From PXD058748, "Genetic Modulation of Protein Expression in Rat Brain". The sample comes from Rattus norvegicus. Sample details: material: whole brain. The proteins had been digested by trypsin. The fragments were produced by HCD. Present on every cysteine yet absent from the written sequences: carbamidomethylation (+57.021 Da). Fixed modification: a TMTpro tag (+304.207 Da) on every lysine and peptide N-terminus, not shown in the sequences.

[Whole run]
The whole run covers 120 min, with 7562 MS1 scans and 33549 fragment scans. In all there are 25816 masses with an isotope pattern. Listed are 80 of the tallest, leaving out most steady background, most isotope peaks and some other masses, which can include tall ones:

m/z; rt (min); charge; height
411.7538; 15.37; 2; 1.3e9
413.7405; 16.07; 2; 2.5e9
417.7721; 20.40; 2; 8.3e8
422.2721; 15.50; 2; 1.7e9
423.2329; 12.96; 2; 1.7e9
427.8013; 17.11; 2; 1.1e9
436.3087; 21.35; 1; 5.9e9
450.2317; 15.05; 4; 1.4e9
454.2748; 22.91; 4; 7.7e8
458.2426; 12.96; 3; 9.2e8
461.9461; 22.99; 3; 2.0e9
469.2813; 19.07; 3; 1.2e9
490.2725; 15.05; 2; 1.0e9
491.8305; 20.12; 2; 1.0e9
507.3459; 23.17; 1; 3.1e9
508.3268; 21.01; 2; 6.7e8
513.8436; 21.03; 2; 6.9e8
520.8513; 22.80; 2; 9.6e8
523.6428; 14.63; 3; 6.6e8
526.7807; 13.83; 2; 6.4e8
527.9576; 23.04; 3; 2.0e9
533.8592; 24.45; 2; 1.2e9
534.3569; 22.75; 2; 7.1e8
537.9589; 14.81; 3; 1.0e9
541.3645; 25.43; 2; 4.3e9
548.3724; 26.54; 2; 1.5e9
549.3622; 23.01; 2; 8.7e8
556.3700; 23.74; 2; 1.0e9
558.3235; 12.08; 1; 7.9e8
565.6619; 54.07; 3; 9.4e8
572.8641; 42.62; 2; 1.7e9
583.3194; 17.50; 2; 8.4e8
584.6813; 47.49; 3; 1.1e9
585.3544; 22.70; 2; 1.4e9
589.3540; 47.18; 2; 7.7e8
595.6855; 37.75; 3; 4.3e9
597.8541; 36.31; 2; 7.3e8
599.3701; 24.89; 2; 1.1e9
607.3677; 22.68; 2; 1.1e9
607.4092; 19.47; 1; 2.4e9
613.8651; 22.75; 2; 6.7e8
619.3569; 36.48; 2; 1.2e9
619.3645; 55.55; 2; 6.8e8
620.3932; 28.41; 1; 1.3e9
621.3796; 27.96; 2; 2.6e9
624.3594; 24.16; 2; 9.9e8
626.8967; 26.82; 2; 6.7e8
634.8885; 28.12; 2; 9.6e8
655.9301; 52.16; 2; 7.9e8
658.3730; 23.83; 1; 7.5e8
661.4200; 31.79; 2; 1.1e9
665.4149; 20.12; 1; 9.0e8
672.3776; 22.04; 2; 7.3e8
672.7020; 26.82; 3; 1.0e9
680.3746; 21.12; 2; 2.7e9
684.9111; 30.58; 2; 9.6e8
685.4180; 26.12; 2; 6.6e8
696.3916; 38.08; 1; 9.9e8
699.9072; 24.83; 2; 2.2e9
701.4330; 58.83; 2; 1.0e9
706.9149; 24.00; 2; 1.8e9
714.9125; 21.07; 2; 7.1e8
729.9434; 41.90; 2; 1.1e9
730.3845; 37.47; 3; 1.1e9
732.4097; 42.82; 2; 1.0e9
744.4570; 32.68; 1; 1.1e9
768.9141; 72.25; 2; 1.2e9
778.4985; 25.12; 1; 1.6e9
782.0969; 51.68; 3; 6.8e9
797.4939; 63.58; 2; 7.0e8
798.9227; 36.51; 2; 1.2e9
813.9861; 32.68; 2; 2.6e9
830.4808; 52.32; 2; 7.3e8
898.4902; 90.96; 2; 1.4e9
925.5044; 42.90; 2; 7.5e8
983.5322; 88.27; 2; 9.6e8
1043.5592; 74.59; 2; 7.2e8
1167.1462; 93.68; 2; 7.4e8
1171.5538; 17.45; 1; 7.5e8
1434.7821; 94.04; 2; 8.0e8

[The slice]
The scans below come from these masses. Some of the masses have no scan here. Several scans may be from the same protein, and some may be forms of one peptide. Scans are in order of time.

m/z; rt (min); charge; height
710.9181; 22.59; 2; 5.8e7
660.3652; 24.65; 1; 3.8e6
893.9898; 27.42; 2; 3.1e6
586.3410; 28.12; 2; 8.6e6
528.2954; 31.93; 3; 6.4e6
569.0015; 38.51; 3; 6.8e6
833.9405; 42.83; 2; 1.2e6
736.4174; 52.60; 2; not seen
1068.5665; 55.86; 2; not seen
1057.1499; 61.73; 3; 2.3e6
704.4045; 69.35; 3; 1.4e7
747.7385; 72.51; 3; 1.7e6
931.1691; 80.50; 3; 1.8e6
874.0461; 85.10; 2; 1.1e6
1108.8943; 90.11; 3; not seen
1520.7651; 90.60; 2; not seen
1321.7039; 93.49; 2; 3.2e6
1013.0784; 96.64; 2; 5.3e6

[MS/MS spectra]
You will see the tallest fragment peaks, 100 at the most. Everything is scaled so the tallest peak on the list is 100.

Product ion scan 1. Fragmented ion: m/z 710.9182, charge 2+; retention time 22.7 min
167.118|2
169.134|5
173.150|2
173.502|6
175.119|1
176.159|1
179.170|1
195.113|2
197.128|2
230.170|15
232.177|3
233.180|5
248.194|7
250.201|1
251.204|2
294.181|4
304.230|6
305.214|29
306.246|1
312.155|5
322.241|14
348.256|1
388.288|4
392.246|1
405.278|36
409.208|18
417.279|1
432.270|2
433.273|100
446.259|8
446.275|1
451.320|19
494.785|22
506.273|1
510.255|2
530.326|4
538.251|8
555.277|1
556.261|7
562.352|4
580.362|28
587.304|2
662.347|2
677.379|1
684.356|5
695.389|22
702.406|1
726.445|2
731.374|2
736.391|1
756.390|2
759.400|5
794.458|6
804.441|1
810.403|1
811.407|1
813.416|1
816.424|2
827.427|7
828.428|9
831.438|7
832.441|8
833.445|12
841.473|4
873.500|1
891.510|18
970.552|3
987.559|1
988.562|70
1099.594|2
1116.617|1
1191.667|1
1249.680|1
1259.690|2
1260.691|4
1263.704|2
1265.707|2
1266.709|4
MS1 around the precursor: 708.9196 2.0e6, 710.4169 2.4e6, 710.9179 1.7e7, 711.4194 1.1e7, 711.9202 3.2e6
Sequence: QPPVDEK (confident, 99%)
From: Glutathione S-transferase A6 (Gsta6, Q6AXY0)
Fragment ions: 433.27: b1; 988.56: y6; 405.28: a1; 305.21: whole tag; 580.36: y2; 494.79: y6++; 695.39: y3; 451.32: y1; 409.21: internal PPVD; 891.51: y5; 446.26: y5++; 538.25: internal PPVDE; 794.46: y4; 312.16: internal PVD; 169.13: internal PV-CO; 294.18: internal PPV; 841.47: b5; 530.33: b2; 562.35: y2-H2O; 970.55: y6-H2O; 197.13: internal PV; 195.11: internal PP; 726.45: b4; 167.12: internal PP-CO; 702.41: prec-NH3++; 873.50: y5-H2O; 677.38: y3-H2O

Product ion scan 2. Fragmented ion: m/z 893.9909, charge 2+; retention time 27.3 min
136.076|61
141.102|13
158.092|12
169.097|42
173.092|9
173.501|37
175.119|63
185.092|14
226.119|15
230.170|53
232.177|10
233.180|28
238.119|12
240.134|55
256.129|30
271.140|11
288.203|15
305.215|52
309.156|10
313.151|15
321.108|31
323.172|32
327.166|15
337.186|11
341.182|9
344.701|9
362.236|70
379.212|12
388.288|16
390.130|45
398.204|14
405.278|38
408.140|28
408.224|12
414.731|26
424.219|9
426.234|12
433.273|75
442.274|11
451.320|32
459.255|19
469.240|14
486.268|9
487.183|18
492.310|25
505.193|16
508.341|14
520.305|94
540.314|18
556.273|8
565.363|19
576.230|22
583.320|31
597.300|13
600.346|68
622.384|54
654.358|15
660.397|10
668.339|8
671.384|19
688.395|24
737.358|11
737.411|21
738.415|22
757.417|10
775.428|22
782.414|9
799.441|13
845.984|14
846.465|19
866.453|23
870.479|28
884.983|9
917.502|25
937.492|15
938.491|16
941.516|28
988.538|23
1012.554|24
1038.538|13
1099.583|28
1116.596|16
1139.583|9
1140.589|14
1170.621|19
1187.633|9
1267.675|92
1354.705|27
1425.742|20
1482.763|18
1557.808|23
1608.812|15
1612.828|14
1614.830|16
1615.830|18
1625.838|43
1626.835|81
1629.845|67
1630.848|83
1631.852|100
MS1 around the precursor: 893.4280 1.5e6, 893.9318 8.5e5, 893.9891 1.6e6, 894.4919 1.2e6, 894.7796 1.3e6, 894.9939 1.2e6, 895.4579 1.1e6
Sequence: GASPASAAAQAPGASLR (confident, 99%)
From: Testis development-related protein (Tdrp, Q498E2)
Fragment ions: 520.31: b3; 1267.68: y14; 433.27: b2; 362.24: b1; 600.35: y6; 175.12: y1; 305.22: whole tag; 405.28: a2; 583.32: y6-NH3; 256.13: internal ASP; 941.52: y10; 870.48: y9; 1099.58: y12; 1354.71: y15; 492.31: a3; 917.50: b8; 1012.55: y11; 688.40: b5; 988.54: b9; 775.43: b6; 1425.74: y16; 846.47: b7; 1170.62: y13; 671.38: y7; 1482.76: b15-NH3; 1116.60: b10; 327.17: internal ASPA; 226.12: internal APG; 313.15: internal PGAS; 288.20: y2; 654.36: y7-NH3; 469.24: internal PASAAA; 398.20: internal PASAA; 799.44: y8; 158.09: y1-NH3; 238.12: internal ASP-H2O; 426.23: internal PGASL; 271.14: internal AAQ; 757.42: b6-H2O; 660.40: a5; 1187.63: b11; 884.98: prec-H2O++; 782.41: y8-NH3; 486.27: y5-NH3

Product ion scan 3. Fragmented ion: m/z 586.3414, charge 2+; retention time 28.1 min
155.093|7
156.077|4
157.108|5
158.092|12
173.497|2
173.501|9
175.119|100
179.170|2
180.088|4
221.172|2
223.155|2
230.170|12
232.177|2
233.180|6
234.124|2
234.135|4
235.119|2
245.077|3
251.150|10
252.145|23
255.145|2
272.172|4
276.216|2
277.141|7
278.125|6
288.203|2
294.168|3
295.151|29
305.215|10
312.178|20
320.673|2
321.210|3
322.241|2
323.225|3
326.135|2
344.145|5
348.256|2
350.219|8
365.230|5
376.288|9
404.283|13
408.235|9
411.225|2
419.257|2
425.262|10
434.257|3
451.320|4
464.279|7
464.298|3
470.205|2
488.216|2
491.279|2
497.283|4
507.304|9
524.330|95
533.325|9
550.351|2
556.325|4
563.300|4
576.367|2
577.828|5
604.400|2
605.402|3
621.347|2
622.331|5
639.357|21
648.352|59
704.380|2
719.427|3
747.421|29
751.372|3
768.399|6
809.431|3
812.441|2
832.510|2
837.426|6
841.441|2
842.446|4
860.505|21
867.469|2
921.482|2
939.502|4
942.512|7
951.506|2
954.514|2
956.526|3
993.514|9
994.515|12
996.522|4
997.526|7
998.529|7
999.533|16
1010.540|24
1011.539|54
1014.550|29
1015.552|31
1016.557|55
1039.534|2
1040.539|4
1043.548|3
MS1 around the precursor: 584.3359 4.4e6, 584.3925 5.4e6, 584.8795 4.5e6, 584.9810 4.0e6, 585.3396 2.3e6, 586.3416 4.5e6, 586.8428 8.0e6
Sequence: VEDVLHR (confident, 99%)
From: Spectrin beta chain (LOC314251, A6HCB4)
Fragment ions: 175.12: y1; 524.33: y4; 648.35: b3; 747.42: b4; 295.15: y2-NH3; 860.51: b5; 639.36: y5; 312.18: y2; 404.28: b1; 158.09: y1-NH3; 251.15: internal LH; 305.22: whole tag; 425.26: y3; 408.24: y3-NH3; 507.30: y4-NH3; 376.29: a1; 533.33: b2; 350.22: internal VLH; 768.40: y6; 622.33: y5-NH3; 344.15: internal EDV; 157.11: y1-H2O; 577.83: prec-NH3++; 294.17: y2-H2O; 245.08: internal ED; 719.43: a4; 751.37: y6-NH3; 832.51: a5; 326.14: internal EDV-H2O; 621.35: y5-H2O; 223.16: internal LH-CO

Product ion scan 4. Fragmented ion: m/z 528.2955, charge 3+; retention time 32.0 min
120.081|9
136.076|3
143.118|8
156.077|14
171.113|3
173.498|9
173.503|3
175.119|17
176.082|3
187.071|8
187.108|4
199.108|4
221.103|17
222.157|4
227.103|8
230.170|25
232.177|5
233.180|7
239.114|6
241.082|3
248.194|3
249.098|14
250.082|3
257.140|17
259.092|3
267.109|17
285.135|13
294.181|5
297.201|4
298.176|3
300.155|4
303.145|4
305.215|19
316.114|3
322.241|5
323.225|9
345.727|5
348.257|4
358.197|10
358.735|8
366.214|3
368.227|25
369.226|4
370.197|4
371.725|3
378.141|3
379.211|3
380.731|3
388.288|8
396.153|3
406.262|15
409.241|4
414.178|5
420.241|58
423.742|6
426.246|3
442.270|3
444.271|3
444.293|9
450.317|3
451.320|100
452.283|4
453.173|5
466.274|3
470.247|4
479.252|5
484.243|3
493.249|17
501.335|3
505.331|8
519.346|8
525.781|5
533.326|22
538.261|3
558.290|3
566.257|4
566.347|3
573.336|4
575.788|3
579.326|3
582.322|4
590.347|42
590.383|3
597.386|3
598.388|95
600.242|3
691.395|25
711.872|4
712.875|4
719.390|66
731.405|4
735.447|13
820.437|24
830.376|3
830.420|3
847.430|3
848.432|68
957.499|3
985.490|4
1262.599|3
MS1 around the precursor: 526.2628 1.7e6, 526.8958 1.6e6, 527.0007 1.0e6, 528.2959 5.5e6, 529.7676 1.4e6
Sequence: DLGEEHFK (confident, 99%)
From: Albumin (ALB, P02769, Bos taurus), a common contaminant
Fragment ions: 451.32: y1; 598.39: y2; 848.43: b5; 719.39: b4; 420.24: b1; 590.35: b3; 691.40: a4; 368.23: y3++; 820.44: a5; 533.33: b2; 305.22: whole tag; 257.14: internal HF-CO; 493.25: b6++; 267.11: internal EH; 249.10: internal EH-H2O; 285.14: internal HF; 735.45: y3; 120.08: immonium F; 143.12: internal LG-CO; 505.33: a2; 187.07: internal GE; 239.11: internal EH-CO; 423.74: y4-H2O++; 453.17: internal GEEH; 414.18: internal EHF; 525.78: y6++; 985.49: b6; 582.32: y7++; 300.16: internal LGE; 378.14: internal EEH-H2O; 484.24: b6-H2O++; 957.50: a6; 241.08: internal EE-H2O; 830.42: b5-H2O; 316.11: internal GEE; 171.11: internal LG; 396.15: internal EEH; 259.09: internal EE

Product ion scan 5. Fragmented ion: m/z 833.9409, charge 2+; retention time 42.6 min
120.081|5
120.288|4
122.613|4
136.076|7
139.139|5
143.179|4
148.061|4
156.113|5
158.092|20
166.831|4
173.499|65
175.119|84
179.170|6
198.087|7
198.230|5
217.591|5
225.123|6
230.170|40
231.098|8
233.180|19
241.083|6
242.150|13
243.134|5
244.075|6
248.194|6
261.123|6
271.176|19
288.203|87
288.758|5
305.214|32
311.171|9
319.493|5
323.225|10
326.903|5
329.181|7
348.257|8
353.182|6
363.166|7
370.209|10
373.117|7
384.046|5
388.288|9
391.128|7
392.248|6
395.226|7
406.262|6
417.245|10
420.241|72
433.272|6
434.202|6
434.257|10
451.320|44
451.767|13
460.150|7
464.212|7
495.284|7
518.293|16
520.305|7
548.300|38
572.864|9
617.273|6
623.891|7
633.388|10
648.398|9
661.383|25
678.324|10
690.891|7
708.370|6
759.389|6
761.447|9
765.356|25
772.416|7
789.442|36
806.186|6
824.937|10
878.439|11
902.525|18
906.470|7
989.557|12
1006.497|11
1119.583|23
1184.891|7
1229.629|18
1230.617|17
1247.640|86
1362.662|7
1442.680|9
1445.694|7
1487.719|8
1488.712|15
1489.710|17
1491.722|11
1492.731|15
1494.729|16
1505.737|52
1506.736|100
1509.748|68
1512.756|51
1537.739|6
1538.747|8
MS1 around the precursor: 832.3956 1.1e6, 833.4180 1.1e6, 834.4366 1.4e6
Sequence: DQLQLSCTELR (confident, 99%)
From: Sperm antigen with calponin homology and coiled-coil domains 1 (Specc1, A0A0G2K5D7)
Fragment ions: 288.20: y2; 1247.64: y10; 175.12: y1; 420.24: b1; 548.30: b2; 789.44: b4; 305.21: whole tag; 765.36: y6; 661.38: b3; 1119.58: y9; 158.09: y1-NH3; 271.18: y2-NH3; 1229.63: y10-H2O; 902.53: b5; 1230.62: y10-NH3; 518.29: y4; 242.15: internal QL; 989.56: b6; 1006.50: y8; 878.44: y7; 678.32: y5; 633.39: a3; 370.21: internal QLQ; 417.25: y3; 824.94: prec-H2O++; 311.17: internal QLS-H2O; 761.45: a4; 231.10: internal TE; 520.31: a2; 373.12: internal CTE-H2O; 772.42: b4-NH3; 329.18: internal QLS; 391.13: internal CTE; 1362.66: b9-NH3; 392.25: a1; 225.12: internal EL-H2O; 243.13: internal EL

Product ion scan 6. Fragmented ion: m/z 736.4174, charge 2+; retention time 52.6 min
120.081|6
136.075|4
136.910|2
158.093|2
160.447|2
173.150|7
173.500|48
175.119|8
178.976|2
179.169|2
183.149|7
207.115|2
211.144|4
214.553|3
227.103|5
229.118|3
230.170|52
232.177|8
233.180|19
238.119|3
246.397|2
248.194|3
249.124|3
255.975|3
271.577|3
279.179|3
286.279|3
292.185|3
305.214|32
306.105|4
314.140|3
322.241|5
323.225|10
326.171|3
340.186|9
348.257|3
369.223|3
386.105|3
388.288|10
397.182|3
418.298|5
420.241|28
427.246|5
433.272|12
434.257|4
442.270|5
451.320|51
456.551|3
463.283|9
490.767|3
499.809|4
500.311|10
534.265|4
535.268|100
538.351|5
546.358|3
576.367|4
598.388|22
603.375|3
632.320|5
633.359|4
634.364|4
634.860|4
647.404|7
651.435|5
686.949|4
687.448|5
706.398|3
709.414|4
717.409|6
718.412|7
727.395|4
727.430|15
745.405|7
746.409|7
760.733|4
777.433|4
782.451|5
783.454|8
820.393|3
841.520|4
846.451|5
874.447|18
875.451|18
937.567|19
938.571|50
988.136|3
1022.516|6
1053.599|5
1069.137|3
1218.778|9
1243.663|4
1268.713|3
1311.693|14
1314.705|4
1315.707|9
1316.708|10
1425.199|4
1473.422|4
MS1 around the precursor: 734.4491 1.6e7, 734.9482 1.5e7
Sequence: DDPLEFK (confident, 99%)
From: Integrin subunit alpha V (Itgav, F1LZX9)
Fragment ions: 535.27: b2; 451.32: y1; 305.21: whole tag; 420.24: b1; 598.39: y2; 937.57: y5; 875.45: b5 isotope; 874.45: b5; 727.43: y3; 340.19: internal PLE; 745.41: b4; 120.08: immonium F; 717.41: a4; 632.32: b3; 846.45: a5; 727.40: b4-H2O; 709.41: y3-H2O; 326.17: internal DPL

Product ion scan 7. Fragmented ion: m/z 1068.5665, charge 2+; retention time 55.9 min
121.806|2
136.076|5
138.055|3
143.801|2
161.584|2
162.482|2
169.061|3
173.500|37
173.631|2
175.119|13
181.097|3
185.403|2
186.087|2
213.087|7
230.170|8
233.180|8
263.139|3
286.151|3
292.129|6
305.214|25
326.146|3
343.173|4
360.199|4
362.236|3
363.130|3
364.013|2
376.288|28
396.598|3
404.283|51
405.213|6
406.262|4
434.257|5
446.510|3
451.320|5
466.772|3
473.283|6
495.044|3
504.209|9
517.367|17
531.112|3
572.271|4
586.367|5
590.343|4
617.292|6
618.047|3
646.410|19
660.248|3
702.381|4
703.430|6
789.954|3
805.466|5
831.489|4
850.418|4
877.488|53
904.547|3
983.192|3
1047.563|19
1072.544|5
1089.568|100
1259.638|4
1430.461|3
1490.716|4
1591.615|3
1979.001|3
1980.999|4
Sequence: VIEGQTDPDYQLLGQR (confident, 99%)
From: Spectrin beta chain (LOC314251, A6HCB4)
Fragment ions: 1089.57: y9; 877.49: y7; 404.28: b1; 376.29: a1; 305.21: whole tag; 646.41: b3; 1047.56: b7; 517.37: b2; 175.12: y1; 504.21: internal PDYQ; 213.09: internal DP; 292.13: internal YQ; 405.21: internal YQL; 617.29: internal PDYQL; 473.28: y4; 703.43: b4; 1072.54: y9-NH3; 586.37: y5; 136.08: immonium Y; 360.20: y3; 831.49: b5; 1259.64: b9; 1490.72: y13; 343.17: y3-NH3; 286.15: y2-NH3; 186.09: internal GQ

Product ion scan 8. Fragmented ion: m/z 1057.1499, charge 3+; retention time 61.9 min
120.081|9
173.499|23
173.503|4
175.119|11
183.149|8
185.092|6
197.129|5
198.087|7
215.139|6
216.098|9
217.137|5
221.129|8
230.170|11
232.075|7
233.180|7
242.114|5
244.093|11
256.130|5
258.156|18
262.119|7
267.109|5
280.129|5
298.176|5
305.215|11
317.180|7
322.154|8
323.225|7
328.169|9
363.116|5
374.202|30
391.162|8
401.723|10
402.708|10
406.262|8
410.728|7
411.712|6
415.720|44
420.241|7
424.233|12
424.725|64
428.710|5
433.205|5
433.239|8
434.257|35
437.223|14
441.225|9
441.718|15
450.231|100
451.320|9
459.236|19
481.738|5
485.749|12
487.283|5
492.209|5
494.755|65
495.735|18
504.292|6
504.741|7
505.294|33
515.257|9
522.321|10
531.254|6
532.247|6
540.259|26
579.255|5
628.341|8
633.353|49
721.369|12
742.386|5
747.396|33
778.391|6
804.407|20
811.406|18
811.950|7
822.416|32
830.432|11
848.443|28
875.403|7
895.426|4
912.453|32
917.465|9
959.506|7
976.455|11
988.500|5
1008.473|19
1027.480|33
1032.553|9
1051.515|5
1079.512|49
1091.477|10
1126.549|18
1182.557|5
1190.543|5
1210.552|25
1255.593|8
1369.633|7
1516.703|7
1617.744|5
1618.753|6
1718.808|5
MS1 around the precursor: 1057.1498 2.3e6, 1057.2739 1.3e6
Sequence: EAQNTCAMLTTFNEVDM[+15.9949]SNIQEM[+15.9949]R (fairly confident, 90%)
From: Dihydrolipoyllysine-residue succinyltransferase component of 2-oxoglutarate dehydrogenase complex, mitochondrial (Dlst, A0ABK0M337)
Fragment ions: 633.35: b3; 1079.51: b7; 434.26: b1; 505.29: b2; 747.40: b4; 848.44: b5; 1210.55: b8; 1008.47: b6; 258.16: y2-CH4SO; 830.43: b5-H2O; 305.22: whole tag; 175.12: y1; 976.46: y8-CH4SO; 1091.48: y9-CH4SO; 515.26: y4-CH4SO; 120.08: immonium F; 628.34: y5-CH4SO; 406.26: a1; 391.16: internal FNE; 322.15: y2; 875.40: y7-H2O; 1051.52: a7; 487.28: b2-H2O; 1182.56: a8; 579.26: y4; 742.39: y6-CH4SO; 363.12: internal CAM; 1190.54: y10-CH4SO; 492.21: internal TFNE

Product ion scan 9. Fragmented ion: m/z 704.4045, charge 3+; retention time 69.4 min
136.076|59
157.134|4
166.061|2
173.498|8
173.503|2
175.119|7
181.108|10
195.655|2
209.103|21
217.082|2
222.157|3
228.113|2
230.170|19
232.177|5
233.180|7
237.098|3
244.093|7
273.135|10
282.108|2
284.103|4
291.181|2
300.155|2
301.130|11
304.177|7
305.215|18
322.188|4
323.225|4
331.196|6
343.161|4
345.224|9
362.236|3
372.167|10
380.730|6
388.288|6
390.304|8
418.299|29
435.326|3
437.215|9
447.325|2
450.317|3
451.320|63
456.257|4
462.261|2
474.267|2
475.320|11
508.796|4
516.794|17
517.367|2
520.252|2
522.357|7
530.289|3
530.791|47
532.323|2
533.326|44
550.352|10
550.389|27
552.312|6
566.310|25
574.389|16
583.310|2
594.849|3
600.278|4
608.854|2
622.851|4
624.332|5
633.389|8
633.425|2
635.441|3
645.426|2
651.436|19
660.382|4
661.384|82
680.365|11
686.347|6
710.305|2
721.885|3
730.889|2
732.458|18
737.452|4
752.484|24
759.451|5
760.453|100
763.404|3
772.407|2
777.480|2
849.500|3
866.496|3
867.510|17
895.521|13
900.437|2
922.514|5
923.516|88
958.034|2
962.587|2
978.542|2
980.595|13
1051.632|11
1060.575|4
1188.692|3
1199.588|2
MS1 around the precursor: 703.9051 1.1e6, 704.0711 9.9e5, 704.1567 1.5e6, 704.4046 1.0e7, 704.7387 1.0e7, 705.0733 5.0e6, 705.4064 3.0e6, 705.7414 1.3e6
Sequence: IDQVYHALDTTVK (confident, 99%)
From: Leucyl-cystinyl aminopeptidase (Lnpep, P97629)
Fragment ions: 760.45: b4; 923.52: b5; 661.38: b3; 451.32: y1; 136.08: immonium Y; 530.79: b6++; 533.33: b2; 418.30: b1; 550.39: y2; 566.31: b7++; 752.48: y4; 209.10: internal HA; 651.44: y3; 732.46: a4; 305.22: whole tag; 867.51: y5; 895.52: a5; 980.60: y6; 1051.63: y7; 301.13: internal YH; 680.37: b9++; 273.14: internal YH-CO; 181.11: internal HA-CO; 372.17: internal YHA; 437.22: internal HALD; 633.39: a3; 390.30: a1; 244.09: internal DQ; 622.85: b8++; 322.19: internal HAL; 343.16: internal DQV; 1060.58: b6; 1188.69: y8; 849.50: y5-H2O; 721.89: b10-H2O++; 594.85: y8++; 962.59: y6-H2O; 300.16: internal ALD; 217.08: internal DT; 772.41: b11-H2O++; 633.43: y3-H2O; 730.89: b10++

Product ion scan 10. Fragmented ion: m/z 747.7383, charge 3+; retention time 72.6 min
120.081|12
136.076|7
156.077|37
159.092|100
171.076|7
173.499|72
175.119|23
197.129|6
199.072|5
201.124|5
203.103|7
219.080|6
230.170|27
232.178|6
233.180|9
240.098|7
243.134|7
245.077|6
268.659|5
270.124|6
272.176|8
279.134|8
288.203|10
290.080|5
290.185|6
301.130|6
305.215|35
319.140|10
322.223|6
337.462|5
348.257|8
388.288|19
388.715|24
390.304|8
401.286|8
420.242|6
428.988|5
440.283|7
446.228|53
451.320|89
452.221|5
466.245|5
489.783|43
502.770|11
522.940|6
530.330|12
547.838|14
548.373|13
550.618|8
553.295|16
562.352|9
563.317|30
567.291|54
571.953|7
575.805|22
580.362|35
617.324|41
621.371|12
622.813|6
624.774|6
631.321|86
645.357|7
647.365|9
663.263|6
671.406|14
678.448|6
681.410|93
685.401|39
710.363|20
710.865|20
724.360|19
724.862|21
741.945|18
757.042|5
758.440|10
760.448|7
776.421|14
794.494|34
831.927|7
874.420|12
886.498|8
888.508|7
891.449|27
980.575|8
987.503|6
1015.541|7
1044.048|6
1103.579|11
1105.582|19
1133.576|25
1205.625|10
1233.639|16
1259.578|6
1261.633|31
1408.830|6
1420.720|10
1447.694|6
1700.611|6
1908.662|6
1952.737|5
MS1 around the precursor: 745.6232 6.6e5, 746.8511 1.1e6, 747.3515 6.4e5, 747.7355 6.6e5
Sequence: READDLEQWITEK (confident, 99%)
From: Spectrin beta chain (LOC314251, A6HCB4)
Fragment ions: 159.09: immonium W; 681.41: y3; 451.32: y1; 631.32: b8++; 567.29: b7++; 446.23: b5++; 305.22: whole tag; 580.36: y2; 794.49: y4; 1261.63: b8; 891.45: b5; 1133.58: b7; 388.72: b4++; 724.86: b9++ isotope; 724.36: b9++; 1105.58: a7; 1233.64: a8; 776.42: b4; 874.42: b5-NH3; 502.77: b6++; 562.35: y2-H2O; 980.58: y5; 243.13: internal LE; 987.50: b6-NH3; 622.81: b8-NH3++

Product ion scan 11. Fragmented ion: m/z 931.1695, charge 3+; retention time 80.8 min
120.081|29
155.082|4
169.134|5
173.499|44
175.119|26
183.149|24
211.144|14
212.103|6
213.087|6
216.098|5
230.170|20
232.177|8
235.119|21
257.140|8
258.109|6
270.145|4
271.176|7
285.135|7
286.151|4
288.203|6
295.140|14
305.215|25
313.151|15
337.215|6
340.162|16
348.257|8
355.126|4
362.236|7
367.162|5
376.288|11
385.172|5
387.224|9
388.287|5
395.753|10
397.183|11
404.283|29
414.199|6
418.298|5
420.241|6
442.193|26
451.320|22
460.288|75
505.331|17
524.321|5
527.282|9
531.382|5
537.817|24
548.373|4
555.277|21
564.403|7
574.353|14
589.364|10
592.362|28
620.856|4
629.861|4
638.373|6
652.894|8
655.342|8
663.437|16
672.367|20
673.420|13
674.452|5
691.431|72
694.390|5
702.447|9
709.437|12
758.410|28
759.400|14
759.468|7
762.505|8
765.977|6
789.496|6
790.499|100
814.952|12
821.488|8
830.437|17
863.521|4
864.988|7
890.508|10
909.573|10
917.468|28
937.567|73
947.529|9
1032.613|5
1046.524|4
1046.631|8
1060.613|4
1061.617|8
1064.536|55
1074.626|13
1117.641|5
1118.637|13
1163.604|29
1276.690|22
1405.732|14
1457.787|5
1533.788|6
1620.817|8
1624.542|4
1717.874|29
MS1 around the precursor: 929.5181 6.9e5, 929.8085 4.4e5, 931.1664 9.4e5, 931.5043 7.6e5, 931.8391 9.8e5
Sequence: VTSVVFHPSQELVFSASPDATIR (confident, 99%)
From: Pre-mRNA-processing factor 19 (Prpf19, Q9JMJ4)
Fragment ions: 790.50: b5; 460.29: y4; 937.57: b6; 691.43: b4; 1064.54: y10; 1717.87: y16; 120.08: immonium F; 404.28: b1; 1163.60: y11; 758.41: b11++; 592.36: b3; 917.47: y9; 175.12: y1; 442.19: internal PSQE; 305.22: whole tag; 537.82: b7++; 1276.69: y12; 235.12: internal HP; 555.28: internal PSQEL; 672.37: y6; 830.44: y8; 505.33: b2; 663.44: a4; 313.15: internal PSQ; 295.14: internal PSQ-H2O; 574.35: b3-H2O; 1405.73: y13; 759.40: y7; 1074.63: b7; 673.42: b4-H2O; 814.95: b12++; 376.29: a1; 909.57: a6; 387.22: internal TSVV; 655.34: y6-NH3; 762.51: a5; 1620.82: y15; 257.14: internal FH-CO; 1046.63: a7; 271.18: y2-NH3; 285.14: internal FH; 213.09: internal PD; 258.11: internal QE; 288.20: y2; 1533.79: y14; 385.17: internal PDAT; 216.10: internal SQ; 629.86: b9++; 620.86: b9-H2O++; 1046.52: y10-H2O

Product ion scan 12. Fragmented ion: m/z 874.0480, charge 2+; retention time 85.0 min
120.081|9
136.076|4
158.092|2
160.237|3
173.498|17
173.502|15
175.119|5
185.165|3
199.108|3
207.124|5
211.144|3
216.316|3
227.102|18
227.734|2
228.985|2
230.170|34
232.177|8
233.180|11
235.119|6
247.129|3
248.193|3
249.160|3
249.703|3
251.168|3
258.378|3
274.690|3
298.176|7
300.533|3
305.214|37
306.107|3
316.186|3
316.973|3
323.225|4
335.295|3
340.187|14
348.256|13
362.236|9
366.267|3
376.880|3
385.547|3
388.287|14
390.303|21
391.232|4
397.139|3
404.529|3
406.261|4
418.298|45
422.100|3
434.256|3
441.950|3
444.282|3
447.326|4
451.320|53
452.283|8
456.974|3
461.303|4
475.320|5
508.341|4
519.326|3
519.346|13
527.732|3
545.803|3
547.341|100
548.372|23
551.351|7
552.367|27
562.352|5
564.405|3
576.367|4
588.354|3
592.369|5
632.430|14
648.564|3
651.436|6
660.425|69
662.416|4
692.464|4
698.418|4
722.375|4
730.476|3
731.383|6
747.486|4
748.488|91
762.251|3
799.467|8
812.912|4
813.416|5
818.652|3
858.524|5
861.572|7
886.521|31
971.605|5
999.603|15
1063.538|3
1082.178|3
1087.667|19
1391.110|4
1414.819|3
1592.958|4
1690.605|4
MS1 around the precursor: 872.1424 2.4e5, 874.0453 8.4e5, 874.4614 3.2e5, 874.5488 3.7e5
Sequence: LELPEIPVTK (confident, 99%)
From: Similar to A-kinase anchor protein 11 (Protein kinase A-anchoring protein 11) (PRKA11) (A kinase anchor protein 220 kDa) (AKAP 220) (HAKAP220) (Akap11, A6HTX6)
Fragment ions: 547.34: b2; 748.49: y4; 660.43: b3; 451.32: y1; 418.30: b1; 305.21: whole tag; 886.52: b5; 552.37: y2; 390.30: a1; 1087.67: y7; 227.10: internal PE; 999.60: b6; 632.43: a3; 340.19: internal ELP; 519.35: a2; 298.18: internal PVT; 861.57: y5; 651.44: y3; 858.52: a5; 971.61: a6; 592.37: y8-NH3++; 211.14: internal LP; 199.11: internal PE-CO; 730.48: y4-H2O

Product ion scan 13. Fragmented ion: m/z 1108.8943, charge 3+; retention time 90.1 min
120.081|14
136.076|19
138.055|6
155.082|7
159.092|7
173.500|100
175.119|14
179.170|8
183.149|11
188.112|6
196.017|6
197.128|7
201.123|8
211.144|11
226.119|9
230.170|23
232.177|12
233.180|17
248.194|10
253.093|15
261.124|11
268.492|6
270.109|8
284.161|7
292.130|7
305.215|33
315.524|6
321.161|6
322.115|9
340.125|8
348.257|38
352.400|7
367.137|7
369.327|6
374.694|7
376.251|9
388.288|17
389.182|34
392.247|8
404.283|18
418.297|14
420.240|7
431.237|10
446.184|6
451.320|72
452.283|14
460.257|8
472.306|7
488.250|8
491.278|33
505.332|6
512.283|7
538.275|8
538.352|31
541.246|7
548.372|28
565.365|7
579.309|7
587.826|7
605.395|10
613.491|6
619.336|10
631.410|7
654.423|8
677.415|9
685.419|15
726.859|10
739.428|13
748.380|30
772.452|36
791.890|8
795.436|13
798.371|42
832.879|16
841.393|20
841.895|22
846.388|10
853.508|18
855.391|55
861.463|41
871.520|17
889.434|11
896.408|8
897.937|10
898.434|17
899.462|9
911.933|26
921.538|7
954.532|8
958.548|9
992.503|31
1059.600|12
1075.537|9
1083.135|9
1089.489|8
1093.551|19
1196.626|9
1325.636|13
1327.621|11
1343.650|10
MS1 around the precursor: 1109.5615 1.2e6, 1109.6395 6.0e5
Sequence: ADQELMTYSHDNIICGITSVSFSK (confident, 99%)
From: Guanine nucleotide-binding protein G(I)/G(S)/G(T) subunit beta-1 (Gnb1, P54311)
Fragment ions: 451.32: y1; 855.39: b12++; 798.37: b11++; 861.46: b5; 348.26: a1; 772.45: y4; 305.22: whole tag; 491.28: b2; 538.35: y2; 992.50: b6; 748.38: b4; 911.93: b13++; 136.08: immonium Y; 1093.55: b7; 853.51: y5-H2O; 871.52: y5; 685.42: y3; 253.09: internal HD; 120.08: immonium F; 1325.64: b9-H2O; 1059.60: y7; 846.39: b12-H2O++; 619.34: b3; 1343.65: b9; 376.25: b1; 958.55: y6; 1075.54: b7-H2O; 322.12: internal SHD-H2O; 340.13: internal SHD; 367.14: internal HDN

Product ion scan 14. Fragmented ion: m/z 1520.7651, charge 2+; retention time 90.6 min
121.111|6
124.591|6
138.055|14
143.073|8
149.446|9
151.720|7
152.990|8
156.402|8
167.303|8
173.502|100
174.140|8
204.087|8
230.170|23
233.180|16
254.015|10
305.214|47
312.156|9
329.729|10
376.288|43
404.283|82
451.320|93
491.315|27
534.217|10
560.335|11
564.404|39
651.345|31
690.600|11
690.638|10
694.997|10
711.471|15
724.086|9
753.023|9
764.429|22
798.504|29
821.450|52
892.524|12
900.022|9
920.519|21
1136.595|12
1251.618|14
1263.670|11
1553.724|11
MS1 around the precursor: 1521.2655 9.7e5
Sequence: VSCLGVTDDGM[+15.9949]AVATGSWDSFLK (confident, 99%)
From: Guanine nucleotide-binding protein G(I)/G(S)/G(T) subunit beta-1 (Gnb1, P54311) (or a close relative)
Fragment ions: 451.32: y1; 404.28: b1; 821.45: b5; 305.21: whole tag; 376.29: a1; 564.40: y2; 651.35: b3; 798.50: y4; 491.32: b2; 764.43: b4; 920.52: b6; 711.47: y3; 1251.62: b9; 1136.60: b8; 892.52: a6

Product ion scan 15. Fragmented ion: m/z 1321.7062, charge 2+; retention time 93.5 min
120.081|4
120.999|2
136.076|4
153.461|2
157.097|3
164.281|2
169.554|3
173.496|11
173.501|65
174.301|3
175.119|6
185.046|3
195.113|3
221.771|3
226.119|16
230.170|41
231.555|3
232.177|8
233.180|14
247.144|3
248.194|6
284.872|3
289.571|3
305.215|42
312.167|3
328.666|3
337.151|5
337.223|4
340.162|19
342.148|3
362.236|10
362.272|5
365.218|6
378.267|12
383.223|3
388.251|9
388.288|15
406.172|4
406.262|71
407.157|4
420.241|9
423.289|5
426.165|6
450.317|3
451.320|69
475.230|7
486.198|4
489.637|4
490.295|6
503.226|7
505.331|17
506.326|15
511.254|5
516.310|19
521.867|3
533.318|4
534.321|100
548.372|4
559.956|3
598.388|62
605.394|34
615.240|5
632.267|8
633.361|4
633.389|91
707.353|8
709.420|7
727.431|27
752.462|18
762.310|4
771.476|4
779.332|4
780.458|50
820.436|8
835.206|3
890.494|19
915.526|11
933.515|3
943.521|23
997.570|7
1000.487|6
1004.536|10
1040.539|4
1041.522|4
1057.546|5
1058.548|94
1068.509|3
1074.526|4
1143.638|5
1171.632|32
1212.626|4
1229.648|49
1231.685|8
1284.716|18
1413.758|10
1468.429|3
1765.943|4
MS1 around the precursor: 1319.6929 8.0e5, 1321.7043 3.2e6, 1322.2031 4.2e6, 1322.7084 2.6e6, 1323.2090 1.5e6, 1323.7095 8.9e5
Sequence: TQVFYDILEPQNYEFK (confident, 99%)
From: Family with sequence similarity 151, member B (Fam151b, A0ABZ3NNM5)
Fragment ions: 534.32: b2; 1058.55: b6; 633.39: b3; 406.26: b1; 451.32: y1; 598.39: y2; 780.46: b4; 1229.65: y7; 305.22: whole tag; 605.39: a3; 1171.63: b7; 727.43: y3; 943.52: b5; 516.31: b2-H2O; 890.49: y4; 340.16: internal PQN; 1284.72: b8; 752.46: a4; 226.12: internal PQ; 506.33: a2; 378.27: a1; 915.53: a5; 1413.76: b9; 1004.54: y5; 632.27: internal PQNYE; 503.23: internal PQNY; 709.42: y3-H2O; 426.17: internal FYD; 1143.64: a7; 1212.63: y7-NH3; 136.08: immonium Y; 407.16: internal NYE; 779.33: internal PQNYEF; 1041.52: b6-NH3; 1040.54: b6-H2O; 120.08: immonium F; 406.17: internal QNY; 247.14: internal VF

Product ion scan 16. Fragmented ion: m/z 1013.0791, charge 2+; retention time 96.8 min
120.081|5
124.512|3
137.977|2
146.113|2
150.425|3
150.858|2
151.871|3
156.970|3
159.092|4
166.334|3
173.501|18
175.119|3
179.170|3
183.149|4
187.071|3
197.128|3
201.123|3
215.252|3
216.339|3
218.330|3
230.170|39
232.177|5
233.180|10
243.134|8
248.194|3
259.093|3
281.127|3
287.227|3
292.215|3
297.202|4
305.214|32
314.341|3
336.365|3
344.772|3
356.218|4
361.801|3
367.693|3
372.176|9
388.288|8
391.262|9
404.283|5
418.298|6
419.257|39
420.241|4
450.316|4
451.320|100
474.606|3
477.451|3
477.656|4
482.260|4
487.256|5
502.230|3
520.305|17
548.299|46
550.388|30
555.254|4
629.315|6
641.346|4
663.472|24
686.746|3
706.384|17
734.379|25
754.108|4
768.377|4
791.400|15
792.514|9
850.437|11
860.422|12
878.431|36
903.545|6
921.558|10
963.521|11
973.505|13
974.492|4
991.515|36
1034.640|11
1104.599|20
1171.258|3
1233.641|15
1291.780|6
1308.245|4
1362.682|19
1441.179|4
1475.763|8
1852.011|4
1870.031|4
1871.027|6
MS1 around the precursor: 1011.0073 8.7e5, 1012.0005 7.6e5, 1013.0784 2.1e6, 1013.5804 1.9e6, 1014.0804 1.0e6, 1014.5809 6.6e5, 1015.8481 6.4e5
Sequence: NEWGSLLEELVK (confident, 99%)
From: ATP-dependent 6-phosphofructokinase, liver type (Pfkl, P30835)
Fragment ions: 451.32: y1; 548.30: b2; 419.26: b1; 878.43: b5; 991.52: b6; 305.21: whole tag; 550.39: y2; 734.38: b3; 663.47: y3; 1104.60: b7; 1362.68: b9; 520.31: a2; 706.38: a3; 791.40: b4; 1233.64: b8; 973.51: b6-H2O; 860.42: b5-H2O; 850.44: a5; 963.52: a6; 1034.64: y6; 921.56: y5; 372.18: internal LEE; 792.51: y4; 391.26: a1; 1475.76: b10; 243.13: internal LE; 1291.78: y9; 903.55: y5-H2O; 974.49: b6-NH3; 356.22: internal LLE; 159.09: immonium W; 201.12: internal SL; 259.09: internal EE

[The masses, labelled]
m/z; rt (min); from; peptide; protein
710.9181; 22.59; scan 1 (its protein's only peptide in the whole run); QPPVDEK; Gsta6 (rests on one peptide)
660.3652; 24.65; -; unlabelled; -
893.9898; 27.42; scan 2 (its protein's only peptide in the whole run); GASPASAAAQAPGASLR; Tdrp (rests on one peptide)
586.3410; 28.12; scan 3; VEDVLHR; Spectrin beta chain (A6HCB4)
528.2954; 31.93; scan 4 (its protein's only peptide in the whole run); DLGEEHFK; ALB of Bos taurus, a contaminant (rests on one peptide)
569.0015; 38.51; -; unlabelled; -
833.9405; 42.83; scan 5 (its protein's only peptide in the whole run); DQLQLSCTELR; Specc1 (rests on one peptide)
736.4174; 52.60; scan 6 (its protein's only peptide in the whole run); DDPLEFK; Itgav (rests on one peptide)
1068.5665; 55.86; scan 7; VIEGQTDPDYQLLGQR; Spectrin beta chain (A6HCB4)
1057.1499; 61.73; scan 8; EAQNTCAMLTTFNEVDM[+15.9949]SNIQEM[+15.9949]R; Dlst
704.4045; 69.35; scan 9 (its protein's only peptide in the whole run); IDQVYHALDTTVK; Lnpep (rests on one peptide)
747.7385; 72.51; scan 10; READDLEQWITEK; Spectrin beta chain (A6HCB4)
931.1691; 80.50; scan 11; VTSVVFHPSQELVFSASPDATIR; Prpf19
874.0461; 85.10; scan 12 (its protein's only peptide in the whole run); LELPEIPVTK; Akap11 (rests on one peptide)
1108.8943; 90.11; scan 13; ADQELMTYSHDNIICGITSVSFSK; Gnb1
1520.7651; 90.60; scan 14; VSCLGVTDDGM[+15.9949]AVATGSWDSFLK; Gnb1 (or a close relative)
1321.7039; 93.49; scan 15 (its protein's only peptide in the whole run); TQVFYDILEPQNYEFK; Fam151b (rests on one peptide)
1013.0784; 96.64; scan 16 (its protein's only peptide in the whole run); NEWGSLLEELVK; Pfkl (rests on one peptide)

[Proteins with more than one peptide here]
- Scans 3, 7 and 10: 3 peptides of Spectrin beta chain (LOC314251, A6HCB4). These scans cover residues 1127-1142, 1544-1550 and 1707-1719 of its 2347 residues.
- Scans 13 and 14: 2 peptides of Guanine nucleotide-binding protein G(I)/G(S)/G(T) subunit beta-1 (Gnb1, P54311). These scans cover residues 257-280 and 315-337 of its 340 residues. 1 of the peptides could also come from a close relative.